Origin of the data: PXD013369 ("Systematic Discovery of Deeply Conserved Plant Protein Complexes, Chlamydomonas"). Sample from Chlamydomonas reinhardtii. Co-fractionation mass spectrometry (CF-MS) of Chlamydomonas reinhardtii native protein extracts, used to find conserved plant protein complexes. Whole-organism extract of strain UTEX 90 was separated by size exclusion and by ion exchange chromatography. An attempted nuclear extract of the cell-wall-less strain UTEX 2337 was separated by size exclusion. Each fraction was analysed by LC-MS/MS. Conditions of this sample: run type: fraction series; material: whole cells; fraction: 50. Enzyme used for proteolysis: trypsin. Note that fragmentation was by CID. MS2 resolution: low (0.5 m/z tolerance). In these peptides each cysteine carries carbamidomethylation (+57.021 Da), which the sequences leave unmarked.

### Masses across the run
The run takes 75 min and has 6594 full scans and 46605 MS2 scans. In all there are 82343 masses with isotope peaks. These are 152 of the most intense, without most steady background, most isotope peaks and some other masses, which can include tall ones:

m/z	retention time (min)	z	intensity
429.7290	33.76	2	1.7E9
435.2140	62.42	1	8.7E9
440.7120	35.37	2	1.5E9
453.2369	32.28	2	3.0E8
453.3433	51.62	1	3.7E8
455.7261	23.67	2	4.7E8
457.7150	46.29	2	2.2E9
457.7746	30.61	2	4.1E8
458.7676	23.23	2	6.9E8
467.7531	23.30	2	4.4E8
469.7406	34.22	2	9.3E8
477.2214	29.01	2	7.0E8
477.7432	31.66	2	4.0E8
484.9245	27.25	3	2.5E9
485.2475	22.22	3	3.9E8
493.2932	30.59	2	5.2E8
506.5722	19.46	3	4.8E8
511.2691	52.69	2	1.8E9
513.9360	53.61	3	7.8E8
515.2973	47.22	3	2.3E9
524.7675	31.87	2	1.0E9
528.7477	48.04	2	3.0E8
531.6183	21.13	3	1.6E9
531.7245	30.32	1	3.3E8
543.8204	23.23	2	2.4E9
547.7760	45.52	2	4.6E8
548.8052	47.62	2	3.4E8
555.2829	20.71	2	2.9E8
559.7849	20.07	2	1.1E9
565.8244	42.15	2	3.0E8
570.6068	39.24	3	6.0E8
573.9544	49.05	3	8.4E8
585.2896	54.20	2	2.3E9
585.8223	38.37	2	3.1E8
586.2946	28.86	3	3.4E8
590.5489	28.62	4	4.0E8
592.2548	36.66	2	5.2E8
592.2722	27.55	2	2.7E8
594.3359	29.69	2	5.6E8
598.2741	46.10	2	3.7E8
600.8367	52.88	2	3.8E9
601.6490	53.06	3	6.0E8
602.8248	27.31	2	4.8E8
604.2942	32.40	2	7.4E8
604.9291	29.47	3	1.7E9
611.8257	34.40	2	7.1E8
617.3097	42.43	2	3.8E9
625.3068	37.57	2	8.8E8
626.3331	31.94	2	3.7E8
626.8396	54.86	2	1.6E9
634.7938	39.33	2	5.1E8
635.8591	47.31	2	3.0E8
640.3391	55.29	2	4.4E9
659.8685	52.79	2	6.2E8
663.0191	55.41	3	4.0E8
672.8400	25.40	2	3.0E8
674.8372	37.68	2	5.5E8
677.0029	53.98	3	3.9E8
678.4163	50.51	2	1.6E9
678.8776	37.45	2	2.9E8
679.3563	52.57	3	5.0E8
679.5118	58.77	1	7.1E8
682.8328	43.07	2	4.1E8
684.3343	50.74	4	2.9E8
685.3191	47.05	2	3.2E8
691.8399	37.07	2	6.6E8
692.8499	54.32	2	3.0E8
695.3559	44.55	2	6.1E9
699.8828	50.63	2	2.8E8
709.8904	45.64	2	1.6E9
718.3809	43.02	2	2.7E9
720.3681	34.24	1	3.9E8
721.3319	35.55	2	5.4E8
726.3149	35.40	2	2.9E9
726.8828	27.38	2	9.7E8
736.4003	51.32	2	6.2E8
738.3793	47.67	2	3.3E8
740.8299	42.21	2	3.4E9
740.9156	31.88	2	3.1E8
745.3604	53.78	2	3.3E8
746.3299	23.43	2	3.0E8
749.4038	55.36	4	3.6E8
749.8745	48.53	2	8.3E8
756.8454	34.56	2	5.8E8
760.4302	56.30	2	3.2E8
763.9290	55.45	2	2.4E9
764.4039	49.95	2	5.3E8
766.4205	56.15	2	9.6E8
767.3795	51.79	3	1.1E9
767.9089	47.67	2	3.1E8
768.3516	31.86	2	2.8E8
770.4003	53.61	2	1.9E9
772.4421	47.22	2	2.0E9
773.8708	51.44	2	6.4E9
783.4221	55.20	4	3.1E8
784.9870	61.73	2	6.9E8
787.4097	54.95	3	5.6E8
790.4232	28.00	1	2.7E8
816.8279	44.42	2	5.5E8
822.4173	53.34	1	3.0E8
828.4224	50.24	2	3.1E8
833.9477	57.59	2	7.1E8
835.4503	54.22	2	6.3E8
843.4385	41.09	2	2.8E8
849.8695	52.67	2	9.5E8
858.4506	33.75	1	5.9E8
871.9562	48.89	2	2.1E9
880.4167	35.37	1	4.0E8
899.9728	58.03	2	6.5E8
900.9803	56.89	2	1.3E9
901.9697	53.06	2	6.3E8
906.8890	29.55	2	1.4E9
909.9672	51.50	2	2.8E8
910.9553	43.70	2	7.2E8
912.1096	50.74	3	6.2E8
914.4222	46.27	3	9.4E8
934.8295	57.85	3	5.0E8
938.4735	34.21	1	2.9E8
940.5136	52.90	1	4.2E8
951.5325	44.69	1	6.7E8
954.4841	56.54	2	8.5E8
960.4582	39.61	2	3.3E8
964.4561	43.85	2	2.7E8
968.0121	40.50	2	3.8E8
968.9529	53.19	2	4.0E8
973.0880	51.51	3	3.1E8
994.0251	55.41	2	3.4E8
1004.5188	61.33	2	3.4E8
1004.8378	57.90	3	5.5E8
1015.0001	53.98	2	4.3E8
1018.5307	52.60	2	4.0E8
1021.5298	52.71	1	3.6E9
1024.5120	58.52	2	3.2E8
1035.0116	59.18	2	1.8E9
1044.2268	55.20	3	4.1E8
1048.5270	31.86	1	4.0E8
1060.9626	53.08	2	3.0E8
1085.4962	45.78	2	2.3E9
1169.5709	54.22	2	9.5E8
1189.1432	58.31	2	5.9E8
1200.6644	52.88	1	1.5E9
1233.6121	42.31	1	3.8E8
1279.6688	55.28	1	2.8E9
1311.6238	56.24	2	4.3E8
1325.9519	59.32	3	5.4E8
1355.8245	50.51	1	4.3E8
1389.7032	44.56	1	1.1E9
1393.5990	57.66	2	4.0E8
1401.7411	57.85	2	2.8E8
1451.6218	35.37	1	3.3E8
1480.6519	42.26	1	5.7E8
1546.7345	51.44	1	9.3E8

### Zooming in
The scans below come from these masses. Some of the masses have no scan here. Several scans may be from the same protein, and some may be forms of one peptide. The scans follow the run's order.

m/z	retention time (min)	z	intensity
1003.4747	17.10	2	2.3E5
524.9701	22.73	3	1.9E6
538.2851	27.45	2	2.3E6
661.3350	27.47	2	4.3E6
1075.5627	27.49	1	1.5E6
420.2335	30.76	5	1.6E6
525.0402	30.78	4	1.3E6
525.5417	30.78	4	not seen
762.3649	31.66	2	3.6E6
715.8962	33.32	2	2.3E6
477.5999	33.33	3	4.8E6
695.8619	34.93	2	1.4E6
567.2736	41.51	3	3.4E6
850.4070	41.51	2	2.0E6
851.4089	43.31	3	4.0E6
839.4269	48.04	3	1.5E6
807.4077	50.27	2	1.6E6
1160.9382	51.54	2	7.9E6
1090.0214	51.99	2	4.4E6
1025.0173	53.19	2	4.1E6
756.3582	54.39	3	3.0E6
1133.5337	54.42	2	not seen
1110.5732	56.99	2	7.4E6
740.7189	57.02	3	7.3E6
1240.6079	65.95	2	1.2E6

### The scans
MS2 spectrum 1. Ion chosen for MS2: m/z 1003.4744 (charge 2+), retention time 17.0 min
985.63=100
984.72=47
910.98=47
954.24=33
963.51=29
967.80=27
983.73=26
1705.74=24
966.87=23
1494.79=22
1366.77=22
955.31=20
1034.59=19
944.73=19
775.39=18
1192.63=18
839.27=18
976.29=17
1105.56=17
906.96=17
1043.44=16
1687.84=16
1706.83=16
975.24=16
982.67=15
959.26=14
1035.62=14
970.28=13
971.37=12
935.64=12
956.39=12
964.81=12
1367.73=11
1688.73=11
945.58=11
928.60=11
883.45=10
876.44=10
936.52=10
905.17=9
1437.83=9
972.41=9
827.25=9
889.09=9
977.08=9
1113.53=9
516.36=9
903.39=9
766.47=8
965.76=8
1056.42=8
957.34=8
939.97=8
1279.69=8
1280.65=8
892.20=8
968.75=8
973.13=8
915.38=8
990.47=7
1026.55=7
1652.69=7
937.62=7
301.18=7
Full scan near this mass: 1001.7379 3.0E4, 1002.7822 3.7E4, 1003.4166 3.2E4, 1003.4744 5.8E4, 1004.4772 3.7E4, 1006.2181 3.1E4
Best candidate: ANPASAGASSSAASTSATSQPGK
Estimated probability: 0.99
Competing matches: none
Peak annotations:
y3 301.18
y5 516.36
y8 775.39
y9 876.44
b11-H2O 883.45
y21++ 910.98
y10 963.51
b13-NH3 1026.55
y11 1034.59
y11 iso1 1035.62
b13 1043.44
y12 1105.56
b14-NH3 1113.53
y13 1192.63
y14 1279.69
y14 iso1 1280.65
y15 1366.77
y15 iso1 1367.73
y16 1437.83
y17 1494.79
y19 1652.69
b20-H2O 1687.84
b20 1705.74

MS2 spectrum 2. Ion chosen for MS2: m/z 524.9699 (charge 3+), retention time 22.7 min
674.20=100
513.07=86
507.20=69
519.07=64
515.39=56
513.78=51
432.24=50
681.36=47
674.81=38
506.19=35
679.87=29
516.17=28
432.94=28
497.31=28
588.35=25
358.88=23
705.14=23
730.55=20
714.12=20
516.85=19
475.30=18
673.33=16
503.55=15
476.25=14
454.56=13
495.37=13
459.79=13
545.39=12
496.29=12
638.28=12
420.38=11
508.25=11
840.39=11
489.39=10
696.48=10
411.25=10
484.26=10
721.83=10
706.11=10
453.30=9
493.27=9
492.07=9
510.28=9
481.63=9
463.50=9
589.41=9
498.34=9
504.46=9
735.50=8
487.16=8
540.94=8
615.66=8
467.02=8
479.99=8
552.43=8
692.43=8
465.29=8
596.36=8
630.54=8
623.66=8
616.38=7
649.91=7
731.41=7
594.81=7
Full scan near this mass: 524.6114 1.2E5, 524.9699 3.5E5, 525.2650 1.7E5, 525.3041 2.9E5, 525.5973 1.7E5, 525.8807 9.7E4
Best candidate: QVDKLASDKLSLQK
Estimated probability: 0.99
Competing matches: none
Peak annotations:
y8++ 459.79
y4 475.30
b9++ 493.27
y9++ 495.37
parent-H2O+++ 519.07
y5 588.35
y5 iso1 589.41
b12++ 649.91
y12++ 673.33
b13++ or y13-H2O++ 714.12

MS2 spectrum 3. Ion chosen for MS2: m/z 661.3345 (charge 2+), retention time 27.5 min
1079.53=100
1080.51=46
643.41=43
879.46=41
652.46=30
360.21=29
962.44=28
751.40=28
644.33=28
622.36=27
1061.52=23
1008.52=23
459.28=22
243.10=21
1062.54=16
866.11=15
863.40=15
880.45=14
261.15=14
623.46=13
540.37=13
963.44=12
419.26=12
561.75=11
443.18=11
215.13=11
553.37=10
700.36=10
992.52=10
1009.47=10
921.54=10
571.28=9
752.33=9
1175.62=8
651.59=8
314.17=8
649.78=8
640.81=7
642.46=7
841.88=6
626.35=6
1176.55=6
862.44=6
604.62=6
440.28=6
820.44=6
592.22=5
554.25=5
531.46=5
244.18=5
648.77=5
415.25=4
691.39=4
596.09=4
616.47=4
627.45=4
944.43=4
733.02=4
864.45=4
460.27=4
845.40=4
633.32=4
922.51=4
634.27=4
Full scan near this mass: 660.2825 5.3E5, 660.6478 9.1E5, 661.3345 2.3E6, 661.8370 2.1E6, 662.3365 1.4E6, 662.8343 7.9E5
Best candidate: LEAEQEYVVNK
Estimated probability: 0.99
Competing matches: none
Peak annotations:
a2 215.13
b2 243.10
y2 261.15
b3 314.17
y3 360.21
a4 415.25
y7++ 440.28
b4 443.18
y4 459.28
y4 iso1 460.27
y9++ 540.37
b5 571.28
y5 622.36
y5 iso1 623.46
parent-H2O++ 652.46
b6 700.36
y6 751.40
y6 iso1 752.33
b7-H2O 845.40
y7-NH3 862.44
b7 863.40
b7 iso1 864.45
y7 879.46
y7 iso1 880.45
b8-H2O 944.43
b8 962.44
b8 iso1 963.44
y8 1008.52
y8 iso1 1009.47
b9 1061.52
y9 1079.53
y9 iso1 1080.51
b10 1175.62
b10 iso1 1176.55

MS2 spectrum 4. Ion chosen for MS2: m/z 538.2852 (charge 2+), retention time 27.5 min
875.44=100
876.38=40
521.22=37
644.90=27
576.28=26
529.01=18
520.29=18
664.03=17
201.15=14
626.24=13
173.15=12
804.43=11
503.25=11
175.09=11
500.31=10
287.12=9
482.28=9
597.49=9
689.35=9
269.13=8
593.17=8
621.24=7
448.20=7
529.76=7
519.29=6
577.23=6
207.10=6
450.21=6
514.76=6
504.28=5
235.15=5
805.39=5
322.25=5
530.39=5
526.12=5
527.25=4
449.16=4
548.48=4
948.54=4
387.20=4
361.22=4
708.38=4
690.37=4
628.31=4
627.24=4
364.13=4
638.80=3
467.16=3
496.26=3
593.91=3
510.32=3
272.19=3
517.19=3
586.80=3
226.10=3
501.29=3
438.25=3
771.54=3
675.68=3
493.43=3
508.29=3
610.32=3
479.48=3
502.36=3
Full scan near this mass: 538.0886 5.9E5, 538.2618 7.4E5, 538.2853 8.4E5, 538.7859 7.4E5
Best candidate: TVADLGASVDK
Estimated probability: 0.99
Competing matches: none
Peak annotations:
a2 173.15
b2 201.15
b3 272.19
y3 361.22
b4 387.20
y9++ 438.25
y4 448.20
b5-H2O 482.28
b5 500.31
y5 519.29
y6 576.28
y6 iso1 577.23
b7-H2O 610.32
b7 628.31
y7 689.35
y7 iso1 690.37
y8 804.43
y8 iso1 805.39
y9 875.44
y9 iso1 876.38

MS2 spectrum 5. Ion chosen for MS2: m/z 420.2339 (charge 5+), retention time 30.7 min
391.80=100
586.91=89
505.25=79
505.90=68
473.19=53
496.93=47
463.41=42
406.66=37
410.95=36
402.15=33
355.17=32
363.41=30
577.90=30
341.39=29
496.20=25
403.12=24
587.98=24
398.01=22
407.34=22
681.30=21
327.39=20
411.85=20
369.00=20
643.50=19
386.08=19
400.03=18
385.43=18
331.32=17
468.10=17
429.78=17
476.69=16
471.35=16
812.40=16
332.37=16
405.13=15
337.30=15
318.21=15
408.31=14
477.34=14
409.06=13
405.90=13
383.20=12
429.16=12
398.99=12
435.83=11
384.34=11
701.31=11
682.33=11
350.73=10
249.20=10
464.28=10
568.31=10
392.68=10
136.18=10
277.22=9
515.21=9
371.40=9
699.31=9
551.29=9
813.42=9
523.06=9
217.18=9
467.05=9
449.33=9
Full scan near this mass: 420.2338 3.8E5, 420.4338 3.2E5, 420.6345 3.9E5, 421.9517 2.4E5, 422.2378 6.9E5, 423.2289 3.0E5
Best candidate: LNRPSLMIYGGTIKPGHSR
Estimated probability: 0.99
Competing matches: none
Peak annotations:
imm Y 136.18
b6++ or y6++ 341.39
y11+++ 391.80
b7++ 406.66
b8++ 463.41
y13+++ 473.19
y9++ 476.69
y10++ 505.25
b5-NH3 551.29
b5 568.31
y11++ 586.91
y12++ or b12-H2O++ 643.50
y6 or b6 681.30
b7 812.40
b7 iso1 813.42

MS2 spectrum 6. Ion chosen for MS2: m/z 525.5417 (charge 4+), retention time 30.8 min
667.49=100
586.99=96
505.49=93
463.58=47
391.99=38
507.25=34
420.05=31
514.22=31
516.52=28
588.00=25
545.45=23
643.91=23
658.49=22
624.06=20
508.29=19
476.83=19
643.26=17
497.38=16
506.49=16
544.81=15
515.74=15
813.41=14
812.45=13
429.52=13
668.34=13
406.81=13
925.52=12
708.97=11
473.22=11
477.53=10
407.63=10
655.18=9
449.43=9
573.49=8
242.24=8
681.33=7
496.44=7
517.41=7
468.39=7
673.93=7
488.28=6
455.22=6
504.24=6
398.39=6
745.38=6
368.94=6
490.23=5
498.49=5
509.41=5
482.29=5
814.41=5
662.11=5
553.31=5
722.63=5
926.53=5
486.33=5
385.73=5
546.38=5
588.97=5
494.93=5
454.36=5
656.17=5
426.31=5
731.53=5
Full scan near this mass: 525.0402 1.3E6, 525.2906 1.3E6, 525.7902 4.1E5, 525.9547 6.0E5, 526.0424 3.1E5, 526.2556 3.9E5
Best candidate: LNRPSLMIYGGTIKPGHSR selected as M+2
Estimated probability: 0.98
Competing matches: none
Peak annotations:
y11+++ 391.99
b7++ 406.81
y12+++ 429.52
b8++ 463.58
y13+++ 473.22
y9++ 476.83
y10++ 505.49
b14+++ 515.74
b9++ 544.81
y5 553.31
b10++ 573.49
y11++ 586.99
y12++ or b12-H2O++ 643.26
y13++ or b13++ 708.97
b7 812.45
b8 925.52
b8 iso1 926.53

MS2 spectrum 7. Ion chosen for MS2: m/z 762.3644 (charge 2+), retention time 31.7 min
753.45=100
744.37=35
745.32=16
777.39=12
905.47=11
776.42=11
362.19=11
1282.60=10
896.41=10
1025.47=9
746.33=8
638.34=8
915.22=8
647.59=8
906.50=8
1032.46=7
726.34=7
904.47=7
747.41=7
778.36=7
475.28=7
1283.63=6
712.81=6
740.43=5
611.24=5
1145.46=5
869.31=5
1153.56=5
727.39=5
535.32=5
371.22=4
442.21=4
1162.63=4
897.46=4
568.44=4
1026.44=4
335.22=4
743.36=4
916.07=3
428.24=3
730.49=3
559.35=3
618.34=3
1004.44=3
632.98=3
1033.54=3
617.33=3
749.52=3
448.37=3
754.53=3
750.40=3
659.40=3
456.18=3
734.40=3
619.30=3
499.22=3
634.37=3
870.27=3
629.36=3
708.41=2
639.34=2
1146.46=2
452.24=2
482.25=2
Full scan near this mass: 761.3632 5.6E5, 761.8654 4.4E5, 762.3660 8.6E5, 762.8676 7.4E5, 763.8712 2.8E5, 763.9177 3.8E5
Best candidate: QIEQEEEYITNK
Estimated probability: 0.99
Competing matches: none
Peak annotations:
y3 362.19
b3 371.22
y4 475.28
b4-NH3 482.25
b4 499.22
b5-NH3 611.24
y5 638.34
y5 iso1 639.34
parent-H2O++ 753.45
b7-NH3 869.31
b7-NH3 iso1 870.27
y7 896.41
y7 iso1 897.46
y8 1025.47
y8 iso1 1026.44
b8-NH3 1032.46
b8-NH3 iso1 1033.54
b9-NH3 1145.46
b9-NH3 iso1 1146.46
y9 1153.56
b9 1162.63
y10 1282.60
y10 iso1 1283.63

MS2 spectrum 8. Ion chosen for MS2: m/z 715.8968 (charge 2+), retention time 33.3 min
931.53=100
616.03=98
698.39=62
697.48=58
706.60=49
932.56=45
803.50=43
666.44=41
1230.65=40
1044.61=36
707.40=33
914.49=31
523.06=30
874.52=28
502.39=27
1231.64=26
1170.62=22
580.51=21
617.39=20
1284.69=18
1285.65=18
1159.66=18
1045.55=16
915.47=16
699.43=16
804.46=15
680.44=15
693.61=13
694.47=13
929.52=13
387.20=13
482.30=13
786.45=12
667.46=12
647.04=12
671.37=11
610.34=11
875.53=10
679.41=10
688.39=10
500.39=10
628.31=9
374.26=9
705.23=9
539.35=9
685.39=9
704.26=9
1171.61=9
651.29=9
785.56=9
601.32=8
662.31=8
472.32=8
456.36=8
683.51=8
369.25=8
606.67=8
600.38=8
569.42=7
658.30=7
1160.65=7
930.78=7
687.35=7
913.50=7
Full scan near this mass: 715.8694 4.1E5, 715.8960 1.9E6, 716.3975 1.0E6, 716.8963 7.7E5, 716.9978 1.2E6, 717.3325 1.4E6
Against scan 4, the neutral mass is about 355.22 Da heavier. Shared peaks include scan 4's b4, b5 and b7. Shifted by that mass: scan 4's y4 to 803.50 (y7 here), y5 to 874.52 (y8 here), y6 to 931.53 (y9 here), y7 to 1044.61 (y10 here), y8 to 1159.66 (y11 here).
Best candidate: TVADLGASVDKLNK
Estimated probability: 0.99
Competing matches: none
Peak annotations:
b4-H2O 369.25
y3 374.26
b4 387.20
a5 472.32
b5-H2O 482.30
b5 500.39
y4 502.39
y10++ 523.06
b6-H2O 539.35
y11++ 580.51
b7-H2O 610.34
y12++ 616.03
y5 617.39
b7 628.31
a8 687.35
parent-H2O++ 706.60
y7-NH3 or a9 786.45
y7 803.50
y7 iso1 804.46
y8 874.52
y8 iso1 875.53
y9-H2O 913.50
y9-NH3 914.49
y9-NH3 iso1 915.47
b10 929.52
y9 931.53
y9 iso1 932.56
y10 1044.61
y10 iso1 1045.55
y11 1159.66
y11 iso1 1160.65
b12 1170.62
b12 iso1 1171.61
y12 1230.65
y12 iso1 1231.64
b13 1284.69
b13 iso1 1285.65

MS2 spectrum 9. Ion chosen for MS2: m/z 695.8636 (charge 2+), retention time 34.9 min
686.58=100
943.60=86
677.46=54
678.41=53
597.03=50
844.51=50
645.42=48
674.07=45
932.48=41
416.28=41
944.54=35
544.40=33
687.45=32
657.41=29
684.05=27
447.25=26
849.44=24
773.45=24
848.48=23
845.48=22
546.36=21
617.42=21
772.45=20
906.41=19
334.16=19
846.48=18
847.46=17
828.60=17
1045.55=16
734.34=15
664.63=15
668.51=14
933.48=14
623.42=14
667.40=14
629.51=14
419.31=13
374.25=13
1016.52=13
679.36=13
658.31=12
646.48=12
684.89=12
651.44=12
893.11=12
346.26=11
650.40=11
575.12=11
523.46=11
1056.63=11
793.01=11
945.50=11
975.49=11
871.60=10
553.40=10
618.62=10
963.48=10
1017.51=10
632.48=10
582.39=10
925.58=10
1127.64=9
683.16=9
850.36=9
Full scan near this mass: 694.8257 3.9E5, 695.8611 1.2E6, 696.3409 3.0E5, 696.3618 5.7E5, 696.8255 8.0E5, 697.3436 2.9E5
Best candidate: TPFICDLKPSGR
Estimated probability: 0.99
Competing matches: none
Peak annotations:
b3 346.26
y4 416.28
y9++ 523.46
y5 544.40
y10++ 597.03
y11++ 645.42
y6 657.41
y6 iso1 658.31
parent-H2O++ 686.58
b6 734.34
y7 772.45
y8 932.48
y8 iso1 933.48
b8 975.49
y9 1045.55

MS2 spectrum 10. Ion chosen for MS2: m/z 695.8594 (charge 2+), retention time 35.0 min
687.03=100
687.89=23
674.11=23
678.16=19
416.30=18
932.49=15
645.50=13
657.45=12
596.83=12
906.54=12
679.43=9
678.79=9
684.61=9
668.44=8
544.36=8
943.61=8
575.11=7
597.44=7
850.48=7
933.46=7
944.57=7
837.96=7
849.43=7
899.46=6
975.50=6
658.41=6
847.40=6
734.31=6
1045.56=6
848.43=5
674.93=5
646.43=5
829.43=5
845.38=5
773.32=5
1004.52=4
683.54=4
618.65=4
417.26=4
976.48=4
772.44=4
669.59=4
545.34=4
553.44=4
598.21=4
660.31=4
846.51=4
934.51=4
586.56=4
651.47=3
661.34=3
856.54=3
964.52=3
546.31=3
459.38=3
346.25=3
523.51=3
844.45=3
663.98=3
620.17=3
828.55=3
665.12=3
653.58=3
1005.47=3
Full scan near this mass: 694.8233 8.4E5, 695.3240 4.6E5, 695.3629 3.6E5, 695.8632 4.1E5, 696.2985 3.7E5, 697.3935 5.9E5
The same precursor as scan 9 and at about the same time. Shared peaks include scan 9's y4, y5, y6, y7, y8, y9, y10++ and y11++.
Best candidate: TPFICDLKPSGR
Estimated probability: 0.99
Competing matches: none
Peak annotations:
b3 346.25
y4 416.30
y4 iso1 417.26
b4 459.38
y5 544.36
y5 iso1 545.34
y10++ 596.83
y11++ 645.50
y6 657.45
y6 iso1 658.41
parent-H2O++ 687.03
b6 734.31
y7 772.44
b7-H2O 829.43
b7 847.40
y8 932.49
y8 iso1 933.46
b8 975.50
b8 iso1 976.48
y9 1045.56

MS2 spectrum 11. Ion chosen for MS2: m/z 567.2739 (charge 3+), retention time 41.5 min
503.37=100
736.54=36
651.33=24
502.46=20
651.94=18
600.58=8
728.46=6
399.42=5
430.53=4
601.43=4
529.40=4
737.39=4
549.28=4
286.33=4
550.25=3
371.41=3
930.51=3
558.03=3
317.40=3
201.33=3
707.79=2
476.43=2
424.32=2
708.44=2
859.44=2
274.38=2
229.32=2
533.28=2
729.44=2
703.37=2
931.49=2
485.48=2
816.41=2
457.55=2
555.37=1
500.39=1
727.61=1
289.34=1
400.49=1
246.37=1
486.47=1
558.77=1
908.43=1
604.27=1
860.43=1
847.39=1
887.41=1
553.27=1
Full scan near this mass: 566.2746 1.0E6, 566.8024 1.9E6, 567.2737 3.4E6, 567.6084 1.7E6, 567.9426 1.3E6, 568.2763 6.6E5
Best candidate: DLGITASELQHGDGMR
Estimated probability: 0.90
Competing matches: none
Peak annotations:
b4 399.42
b4 iso1 400.49
y12++ 651.33
y13++ 707.79
y14++ 736.54

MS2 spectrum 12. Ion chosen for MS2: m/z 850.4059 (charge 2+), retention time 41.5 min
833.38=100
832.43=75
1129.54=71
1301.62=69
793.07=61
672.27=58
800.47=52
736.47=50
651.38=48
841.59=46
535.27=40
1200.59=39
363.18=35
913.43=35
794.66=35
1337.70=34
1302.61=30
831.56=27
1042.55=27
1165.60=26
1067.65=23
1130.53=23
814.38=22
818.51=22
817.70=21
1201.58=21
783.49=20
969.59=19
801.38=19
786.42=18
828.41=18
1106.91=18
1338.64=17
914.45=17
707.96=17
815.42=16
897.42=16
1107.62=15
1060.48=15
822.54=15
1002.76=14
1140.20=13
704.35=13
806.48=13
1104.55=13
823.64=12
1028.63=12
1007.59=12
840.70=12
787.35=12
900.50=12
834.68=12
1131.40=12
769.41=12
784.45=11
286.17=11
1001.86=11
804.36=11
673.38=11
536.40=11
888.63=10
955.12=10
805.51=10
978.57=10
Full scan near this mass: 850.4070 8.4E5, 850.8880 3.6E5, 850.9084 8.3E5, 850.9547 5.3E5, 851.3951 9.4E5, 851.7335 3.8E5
Same neutral mass as scan 11, in a different charge state and at about the same time. Shared peaks include that scan's y12++, y13++ and y14++.
Best candidate: DLGITASELQHGDGMR
Estimated probability: 0.99
Competing matches: none
Peak annotations:
b3 286.17
y3 363.18
y5 535.27
y5 iso1 536.40
y12++ 651.38
y6 672.27
y6 iso1 673.38
y13++ 707.96
y14++ 736.47
b8-H2O 769.41
y15++ 793.07
y7 800.47
y7 iso1 801.38
parent-H2O++ 841.59
b9 900.50
y8 913.43
y8 iso1 914.45
b10 1028.63
y9 1042.55
y10 1129.54
y10 iso1 1130.53
b11 1165.60
y11 1200.59
y11 iso1 1201.58
y12 1301.62
y12 iso1 1302.61
b13 1337.70
b13 iso1 1338.64

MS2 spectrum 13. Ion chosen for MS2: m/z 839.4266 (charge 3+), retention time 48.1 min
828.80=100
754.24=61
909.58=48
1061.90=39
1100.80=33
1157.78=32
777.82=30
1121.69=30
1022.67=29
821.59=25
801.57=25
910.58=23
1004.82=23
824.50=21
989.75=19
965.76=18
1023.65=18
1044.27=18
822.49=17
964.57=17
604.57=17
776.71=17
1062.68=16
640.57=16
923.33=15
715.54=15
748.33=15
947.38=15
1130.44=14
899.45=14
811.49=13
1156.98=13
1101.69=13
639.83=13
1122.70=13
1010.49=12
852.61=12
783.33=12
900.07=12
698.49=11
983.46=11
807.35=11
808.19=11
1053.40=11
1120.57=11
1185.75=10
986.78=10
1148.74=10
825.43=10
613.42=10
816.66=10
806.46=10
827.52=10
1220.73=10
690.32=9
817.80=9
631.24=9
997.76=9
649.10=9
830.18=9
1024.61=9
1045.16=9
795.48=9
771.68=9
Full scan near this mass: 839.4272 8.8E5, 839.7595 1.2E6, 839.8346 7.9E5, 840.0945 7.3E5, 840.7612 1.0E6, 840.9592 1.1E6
Best candidate: DAAHNDTVWNTAVVIGHNGNIIGK
Estimated probability: 0.99
Competing matches: none
Peak annotations:
b12++ 649.10
b13++ or y7-NH3 698.49
y7 715.54
y15++ 754.24
b8-H2O 806.46
b8 824.50
b8 iso1 825.43
y8 852.61
y9 909.58
y9 iso1 910.58
y18++ 947.38
y19++ 1004.82
b9 1010.49
y10 1022.67
y10 iso1 1023.65
b20++ 1044.27
y20++ 1061.90
b21++ 1100.80
y11 1121.69
y11 iso1 1122.70
y21++ 1130.44
b23++ 1185.75
y12 1220.73

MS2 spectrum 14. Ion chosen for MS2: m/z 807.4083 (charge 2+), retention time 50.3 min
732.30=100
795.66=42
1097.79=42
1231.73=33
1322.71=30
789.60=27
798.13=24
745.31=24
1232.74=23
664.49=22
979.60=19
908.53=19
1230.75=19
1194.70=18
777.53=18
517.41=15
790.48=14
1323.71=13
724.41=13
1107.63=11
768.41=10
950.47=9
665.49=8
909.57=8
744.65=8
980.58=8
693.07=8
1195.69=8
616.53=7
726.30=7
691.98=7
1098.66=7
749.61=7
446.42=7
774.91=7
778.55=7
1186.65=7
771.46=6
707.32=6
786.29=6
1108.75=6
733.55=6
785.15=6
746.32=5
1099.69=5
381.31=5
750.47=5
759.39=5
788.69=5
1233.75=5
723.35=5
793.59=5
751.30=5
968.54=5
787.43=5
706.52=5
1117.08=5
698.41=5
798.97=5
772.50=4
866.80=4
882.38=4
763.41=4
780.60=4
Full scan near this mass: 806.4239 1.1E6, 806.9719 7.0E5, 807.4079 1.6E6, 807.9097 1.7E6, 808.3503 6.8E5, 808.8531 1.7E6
Best candidate: YQGASQAMLFATGLR
Estimated probability: 0.99
Competing matches: none
Peak annotations:
y4 446.42
y5 517.41
y6 664.49
y6 iso1 665.49
b7 706.52
y7 777.53
y7 iso1 778.55
y8 908.53
y8 iso1 909.57
b9 950.47
y9 979.60
y9 iso1 980.58
y10 1107.63
y10 iso1 1108.75
y11 1194.70
y11 iso1 1195.69
y13 1322.71
y13 iso1 1323.71

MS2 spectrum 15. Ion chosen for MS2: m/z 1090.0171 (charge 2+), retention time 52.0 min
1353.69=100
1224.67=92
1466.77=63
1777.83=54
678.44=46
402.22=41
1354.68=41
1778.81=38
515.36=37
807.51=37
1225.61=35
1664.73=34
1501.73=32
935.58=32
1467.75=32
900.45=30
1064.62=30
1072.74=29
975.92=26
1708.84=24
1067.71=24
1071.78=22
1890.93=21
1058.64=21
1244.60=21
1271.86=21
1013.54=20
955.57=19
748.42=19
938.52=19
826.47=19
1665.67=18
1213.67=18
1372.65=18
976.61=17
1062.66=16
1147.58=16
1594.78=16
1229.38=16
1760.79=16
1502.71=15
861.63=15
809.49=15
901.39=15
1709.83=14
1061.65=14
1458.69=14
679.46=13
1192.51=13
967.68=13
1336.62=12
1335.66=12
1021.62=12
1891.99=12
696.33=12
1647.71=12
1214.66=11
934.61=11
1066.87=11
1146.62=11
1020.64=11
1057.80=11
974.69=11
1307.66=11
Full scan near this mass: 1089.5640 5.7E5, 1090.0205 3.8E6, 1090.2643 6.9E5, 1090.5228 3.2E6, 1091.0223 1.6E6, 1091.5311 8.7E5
Best candidate: VELENQLECEQEYILNR
Estimated probability: 0.99
Competing matches: none
Peak annotations:
y3 402.22
y4 515.36
y5 678.44
y5 iso1 679.46
b6-NH3 696.33
y6 807.51
b7-NH3 809.49
b7 826.47
y7 935.58
b8-NH3 938.52
b8 955.57
y8 1064.62
y9 1224.67
y9 iso1 1225.61
b10 1244.60
y10-H2O 1335.66
y10-NH3 1336.62
y10 1353.69
y10 iso1 1354.68
b11 1372.65
y11 1466.77
y11 iso1 1467.75
b12 1501.73
b12 iso1 1502.71
y12 1594.78
b13-NH3 1647.71
b13 1664.73
b13 iso1 1665.67
y13 1708.84
y13 iso1 1709.83
b14-NH3 1760.79
b14 1777.83
b14 iso1 1778.81
b15 1890.93
b15 iso1 1891.99

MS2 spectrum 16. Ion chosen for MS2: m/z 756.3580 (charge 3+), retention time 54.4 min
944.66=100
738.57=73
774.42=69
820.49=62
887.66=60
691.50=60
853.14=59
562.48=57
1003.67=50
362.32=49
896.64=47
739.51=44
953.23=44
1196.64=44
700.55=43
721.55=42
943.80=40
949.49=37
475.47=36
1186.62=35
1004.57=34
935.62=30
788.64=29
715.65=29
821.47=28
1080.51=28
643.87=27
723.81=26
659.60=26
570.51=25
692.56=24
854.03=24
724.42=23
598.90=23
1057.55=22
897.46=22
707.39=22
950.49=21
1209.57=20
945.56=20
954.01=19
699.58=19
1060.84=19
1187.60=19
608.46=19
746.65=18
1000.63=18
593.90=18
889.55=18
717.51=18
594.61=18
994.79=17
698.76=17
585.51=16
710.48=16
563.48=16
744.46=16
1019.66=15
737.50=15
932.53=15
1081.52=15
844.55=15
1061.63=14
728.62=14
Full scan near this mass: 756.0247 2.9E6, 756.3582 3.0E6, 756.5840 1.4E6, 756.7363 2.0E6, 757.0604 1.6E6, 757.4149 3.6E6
Best candidate: DKVNLENMLEMEEESITNK selected as M+1
Estimated probability: 0.99
Competing matches: none
Peak annotations:
y3 362.32
y4 475.47
y5 562.48
y5 iso1 563.48
b5 570.51
b10++ 593.90
b11++ 659.60
y6 691.50
y6 iso1 692.56
b6 699.58
b12++ 723.81
b13++ 788.64
y7 820.49
y7 iso1 821.47
b14++ 853.14
b15-H2O++ 887.66
b15++ 896.64
y8-NH3 932.53
b8 944.66
b8 iso1 945.56
y8 949.49
y8 iso1 950.49
b16++ 953.23
b17-H2O++ 994.79
b17++ 1003.67
b9 1057.55
b18++ 1060.84
y9 1080.51
y9 iso1 1081.52
b10 1186.62
b10 iso1 1187.60
y10 1209.57

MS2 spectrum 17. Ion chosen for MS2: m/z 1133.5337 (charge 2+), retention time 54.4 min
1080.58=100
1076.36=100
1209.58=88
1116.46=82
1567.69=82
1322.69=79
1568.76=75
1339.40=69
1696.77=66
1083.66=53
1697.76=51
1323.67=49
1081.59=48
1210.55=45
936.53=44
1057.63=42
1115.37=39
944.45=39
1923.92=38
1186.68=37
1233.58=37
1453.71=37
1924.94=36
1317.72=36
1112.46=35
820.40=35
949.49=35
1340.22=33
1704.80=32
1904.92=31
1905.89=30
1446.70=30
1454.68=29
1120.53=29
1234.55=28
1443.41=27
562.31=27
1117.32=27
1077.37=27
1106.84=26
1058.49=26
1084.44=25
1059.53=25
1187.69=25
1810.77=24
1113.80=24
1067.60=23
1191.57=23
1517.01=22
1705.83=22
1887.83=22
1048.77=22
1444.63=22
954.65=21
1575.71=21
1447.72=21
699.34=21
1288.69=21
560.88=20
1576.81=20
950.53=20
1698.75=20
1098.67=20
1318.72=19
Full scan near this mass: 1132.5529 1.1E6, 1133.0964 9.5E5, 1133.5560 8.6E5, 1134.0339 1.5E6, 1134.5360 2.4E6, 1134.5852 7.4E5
Best candidate: DKVNLENMLEMEEESITNK
Estimated probability: 0.99
Competing matches: none
Peak annotations:
y5 562.31
b6 699.34
y7 820.40
b8 944.45
y8 949.49
y8 iso1 950.53
b9 1057.63
b9 iso1 1058.49
y18++ 1076.36
y9 1080.58
y9 iso1 1081.59
b10 1186.68
b10 iso1 1187.69
y10-H2O 1191.57
y10 1209.58
y10 iso1 1210.55
b11 1317.72
b11 iso1 1318.72
y11 1322.69
y11 iso1 1323.67
b12 1446.70
b12 iso1 1447.72
y12 1453.71
y12 iso1 1454.68
y13 1567.69
y13 iso1 1568.76
b13 1575.71
b13 iso1 1576.81
y14 1696.77
y14 iso1 1697.76
b14 1704.80
b14 iso1 1705.83
b16-NH3 1887.83
b16 1904.92
b16 iso1 1905.89
y16 1923.92
y16 iso1 1924.94

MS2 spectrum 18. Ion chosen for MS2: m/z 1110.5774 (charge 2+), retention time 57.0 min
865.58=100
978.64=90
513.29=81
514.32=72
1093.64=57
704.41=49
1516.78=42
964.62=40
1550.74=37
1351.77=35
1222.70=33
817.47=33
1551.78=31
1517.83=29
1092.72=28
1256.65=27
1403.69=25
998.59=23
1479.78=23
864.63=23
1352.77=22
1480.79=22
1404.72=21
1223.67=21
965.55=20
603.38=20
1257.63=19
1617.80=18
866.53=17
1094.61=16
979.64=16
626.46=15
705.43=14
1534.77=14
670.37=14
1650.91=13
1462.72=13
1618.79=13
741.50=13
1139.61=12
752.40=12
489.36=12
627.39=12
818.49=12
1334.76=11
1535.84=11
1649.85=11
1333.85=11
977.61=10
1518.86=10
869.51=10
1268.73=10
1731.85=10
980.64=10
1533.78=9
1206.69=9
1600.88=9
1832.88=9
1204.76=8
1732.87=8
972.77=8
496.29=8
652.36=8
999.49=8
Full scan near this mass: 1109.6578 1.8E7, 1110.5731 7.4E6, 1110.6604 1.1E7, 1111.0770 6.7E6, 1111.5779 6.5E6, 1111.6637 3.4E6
Best candidate: AVLASEVAQEEEFLTNTLQK
Estimated probability: 0.99
Competing matches: none
Peak annotations:
y4 489.36
y5 603.38
b7-H2O 652.36
b7 670.37
y6 704.41
y6 iso1 705.43
b8 741.50
y7 817.47
y7 iso1 818.49
b9 869.51
y8 964.62
y8 iso1 965.55
b10 998.59
b10 iso1 999.49
y9 1093.64
y9 iso1 1094.61
y10 1222.70
y10 iso1 1223.67
b12 1256.65
b12 iso1 1257.63
y11 1351.77
y11 iso1 1352.77
b13 1403.69
b13 iso1 1404.72
y12-NH3 1462.72
y12 1479.78
y12 iso1 1480.79
b14 1516.78
b14 iso1 1517.83
y13-NH3 1533.78
y13 1550.74
y13 iso1 1551.78
b15-NH3 1600.88
b15 1617.80
b15 iso1 1618.79
y14 1649.85
y14 iso1 1650.91
b16 1731.85
b16 iso1 1732.87
b17 1832.88

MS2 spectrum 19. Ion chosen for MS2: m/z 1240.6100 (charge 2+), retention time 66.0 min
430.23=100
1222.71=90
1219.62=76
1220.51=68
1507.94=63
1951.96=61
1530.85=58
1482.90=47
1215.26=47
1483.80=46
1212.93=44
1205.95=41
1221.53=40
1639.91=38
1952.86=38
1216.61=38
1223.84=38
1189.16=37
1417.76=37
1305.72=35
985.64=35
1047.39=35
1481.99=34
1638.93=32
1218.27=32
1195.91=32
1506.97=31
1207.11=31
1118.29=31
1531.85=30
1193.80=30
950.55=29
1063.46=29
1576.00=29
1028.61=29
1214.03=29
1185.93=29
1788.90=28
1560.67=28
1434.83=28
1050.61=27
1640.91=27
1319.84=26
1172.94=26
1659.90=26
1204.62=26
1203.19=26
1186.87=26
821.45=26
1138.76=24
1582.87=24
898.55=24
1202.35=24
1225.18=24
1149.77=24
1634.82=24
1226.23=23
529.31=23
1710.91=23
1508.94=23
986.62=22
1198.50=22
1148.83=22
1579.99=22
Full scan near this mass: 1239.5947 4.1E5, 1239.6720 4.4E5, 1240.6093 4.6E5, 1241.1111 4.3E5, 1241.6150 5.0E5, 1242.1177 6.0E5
Best candidate: (ac)-AEGSLAGFASLEELLEEYVPADK
Estimated probability: 0.90
Competing matches: none
Peak annotations:
y4 430.23
y5 529.31
y7 821.45
y8 950.55
b11-H2O 1028.61
y9 1063.46
y11 1305.72
b14 1417.76
y12 1434.83
b15 1530.85
b15 iso1 1531.85
y14 1634.82
b16 1659.90
b17 1788.90
b18 1951.96
b18 iso1 1952.86

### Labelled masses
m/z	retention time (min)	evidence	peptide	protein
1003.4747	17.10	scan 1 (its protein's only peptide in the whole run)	ANPASAGASSSAASTSATSQPGK	Uncharacterized protein (A8JBC2) (rests on one peptide)
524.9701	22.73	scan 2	QVDKLASDKLSLQK	Uncharacterized protein (A8J246)
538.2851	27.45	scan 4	TVADLGASVDK	Uncharacterized protein (A8J246)
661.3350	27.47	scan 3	LEAEQEYVVNK	Uncharacterized protein (A8J246)
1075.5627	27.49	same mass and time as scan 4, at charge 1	TVADLGASVDK	Uncharacterized protein (A8J246)
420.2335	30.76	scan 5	LNRPSLMIYGGTIKPGHSR	dihydroxy-acid dehydratase (A8IX80)
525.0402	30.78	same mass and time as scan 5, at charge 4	LNRPSLMIYGGTIKPGHSR	dihydroxy-acid dehydratase (A8IX80)
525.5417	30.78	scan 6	LNRPSLMIYGGTIKPGHSR selected as M+2	dihydroxy-acid dehydratase (A8IX80)
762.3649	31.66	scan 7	QIEQEEEYITNK	Uncharacterized protein (A8J246)
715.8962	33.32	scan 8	TVADLGASVDKLNK	Uncharacterized protein (A8J246)
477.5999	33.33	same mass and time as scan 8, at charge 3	TVADLGASVDKLNK	Uncharacterized protein (A8J246)
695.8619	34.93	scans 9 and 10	TPFICDLKPSGR	dihydroxy-acid dehydratase (A8IX80)
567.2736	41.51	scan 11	DLGITASELQHGDGMR	Uncharacterized protein (A8J246)
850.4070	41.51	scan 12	DLGITASELQHGDGMR	Uncharacterized protein (A8J246)
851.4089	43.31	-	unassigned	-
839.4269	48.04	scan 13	DAAHNDTVWNTAVVIGHNGNIIGK	Beta-ureidopropionase (A8HPY4)
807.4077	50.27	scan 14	YQGASQAMLFATGLR	dihydroxy-acid dehydratase (A8IX80)
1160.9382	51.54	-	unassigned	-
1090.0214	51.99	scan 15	VELENQLECEQEYILNR	Uncharacterized protein (A8J246)
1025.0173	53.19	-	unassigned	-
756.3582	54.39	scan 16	DKVNLENMLEMEEESITNK selected as M+1	Uncharacterized protein (A8J246)
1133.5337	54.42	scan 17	DKVNLENMLEMEEESITNK	Uncharacterized protein (A8J246)
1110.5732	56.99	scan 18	AVLASEVAQEEEFLTNTLQK	Uncharacterized protein (A8J246)
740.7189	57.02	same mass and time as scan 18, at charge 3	AVLASEVAQEEEFLTNTLQK	Uncharacterized protein (A8J246)
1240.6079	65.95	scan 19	(ac)-AEGSLAGFASLEELLEEYVPADK	Beta-ureidopropionase (A8HPY4)

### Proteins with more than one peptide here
- Scans 2, 3, 4, 7, 8, 11, 12, 15, 16, 17 and 18: 9 peptides of Uncharacterized protein (CHLRE_06g282900v5, A8J246). These scans cover residues 50-61, 74-93, 109-119, 139-155, 159-172, 180-212 and 240-255 of its 335 residues.
- Scans 5, 6, 9, 10 and 14: 3 peptides of dihydroxy-acid dehydratase (CHLRE_03g206600v5, A8IX80). These scans cover residues 59-73, 181-199 and 347-358 of its 604 residues.
- Scans 13 and 19: 2 peptides of Beta-ureidopropionase (CHLRE_01g022650v5, A8HPY4). These scans cover residues 2-24 and 176-199 of its 393 residues.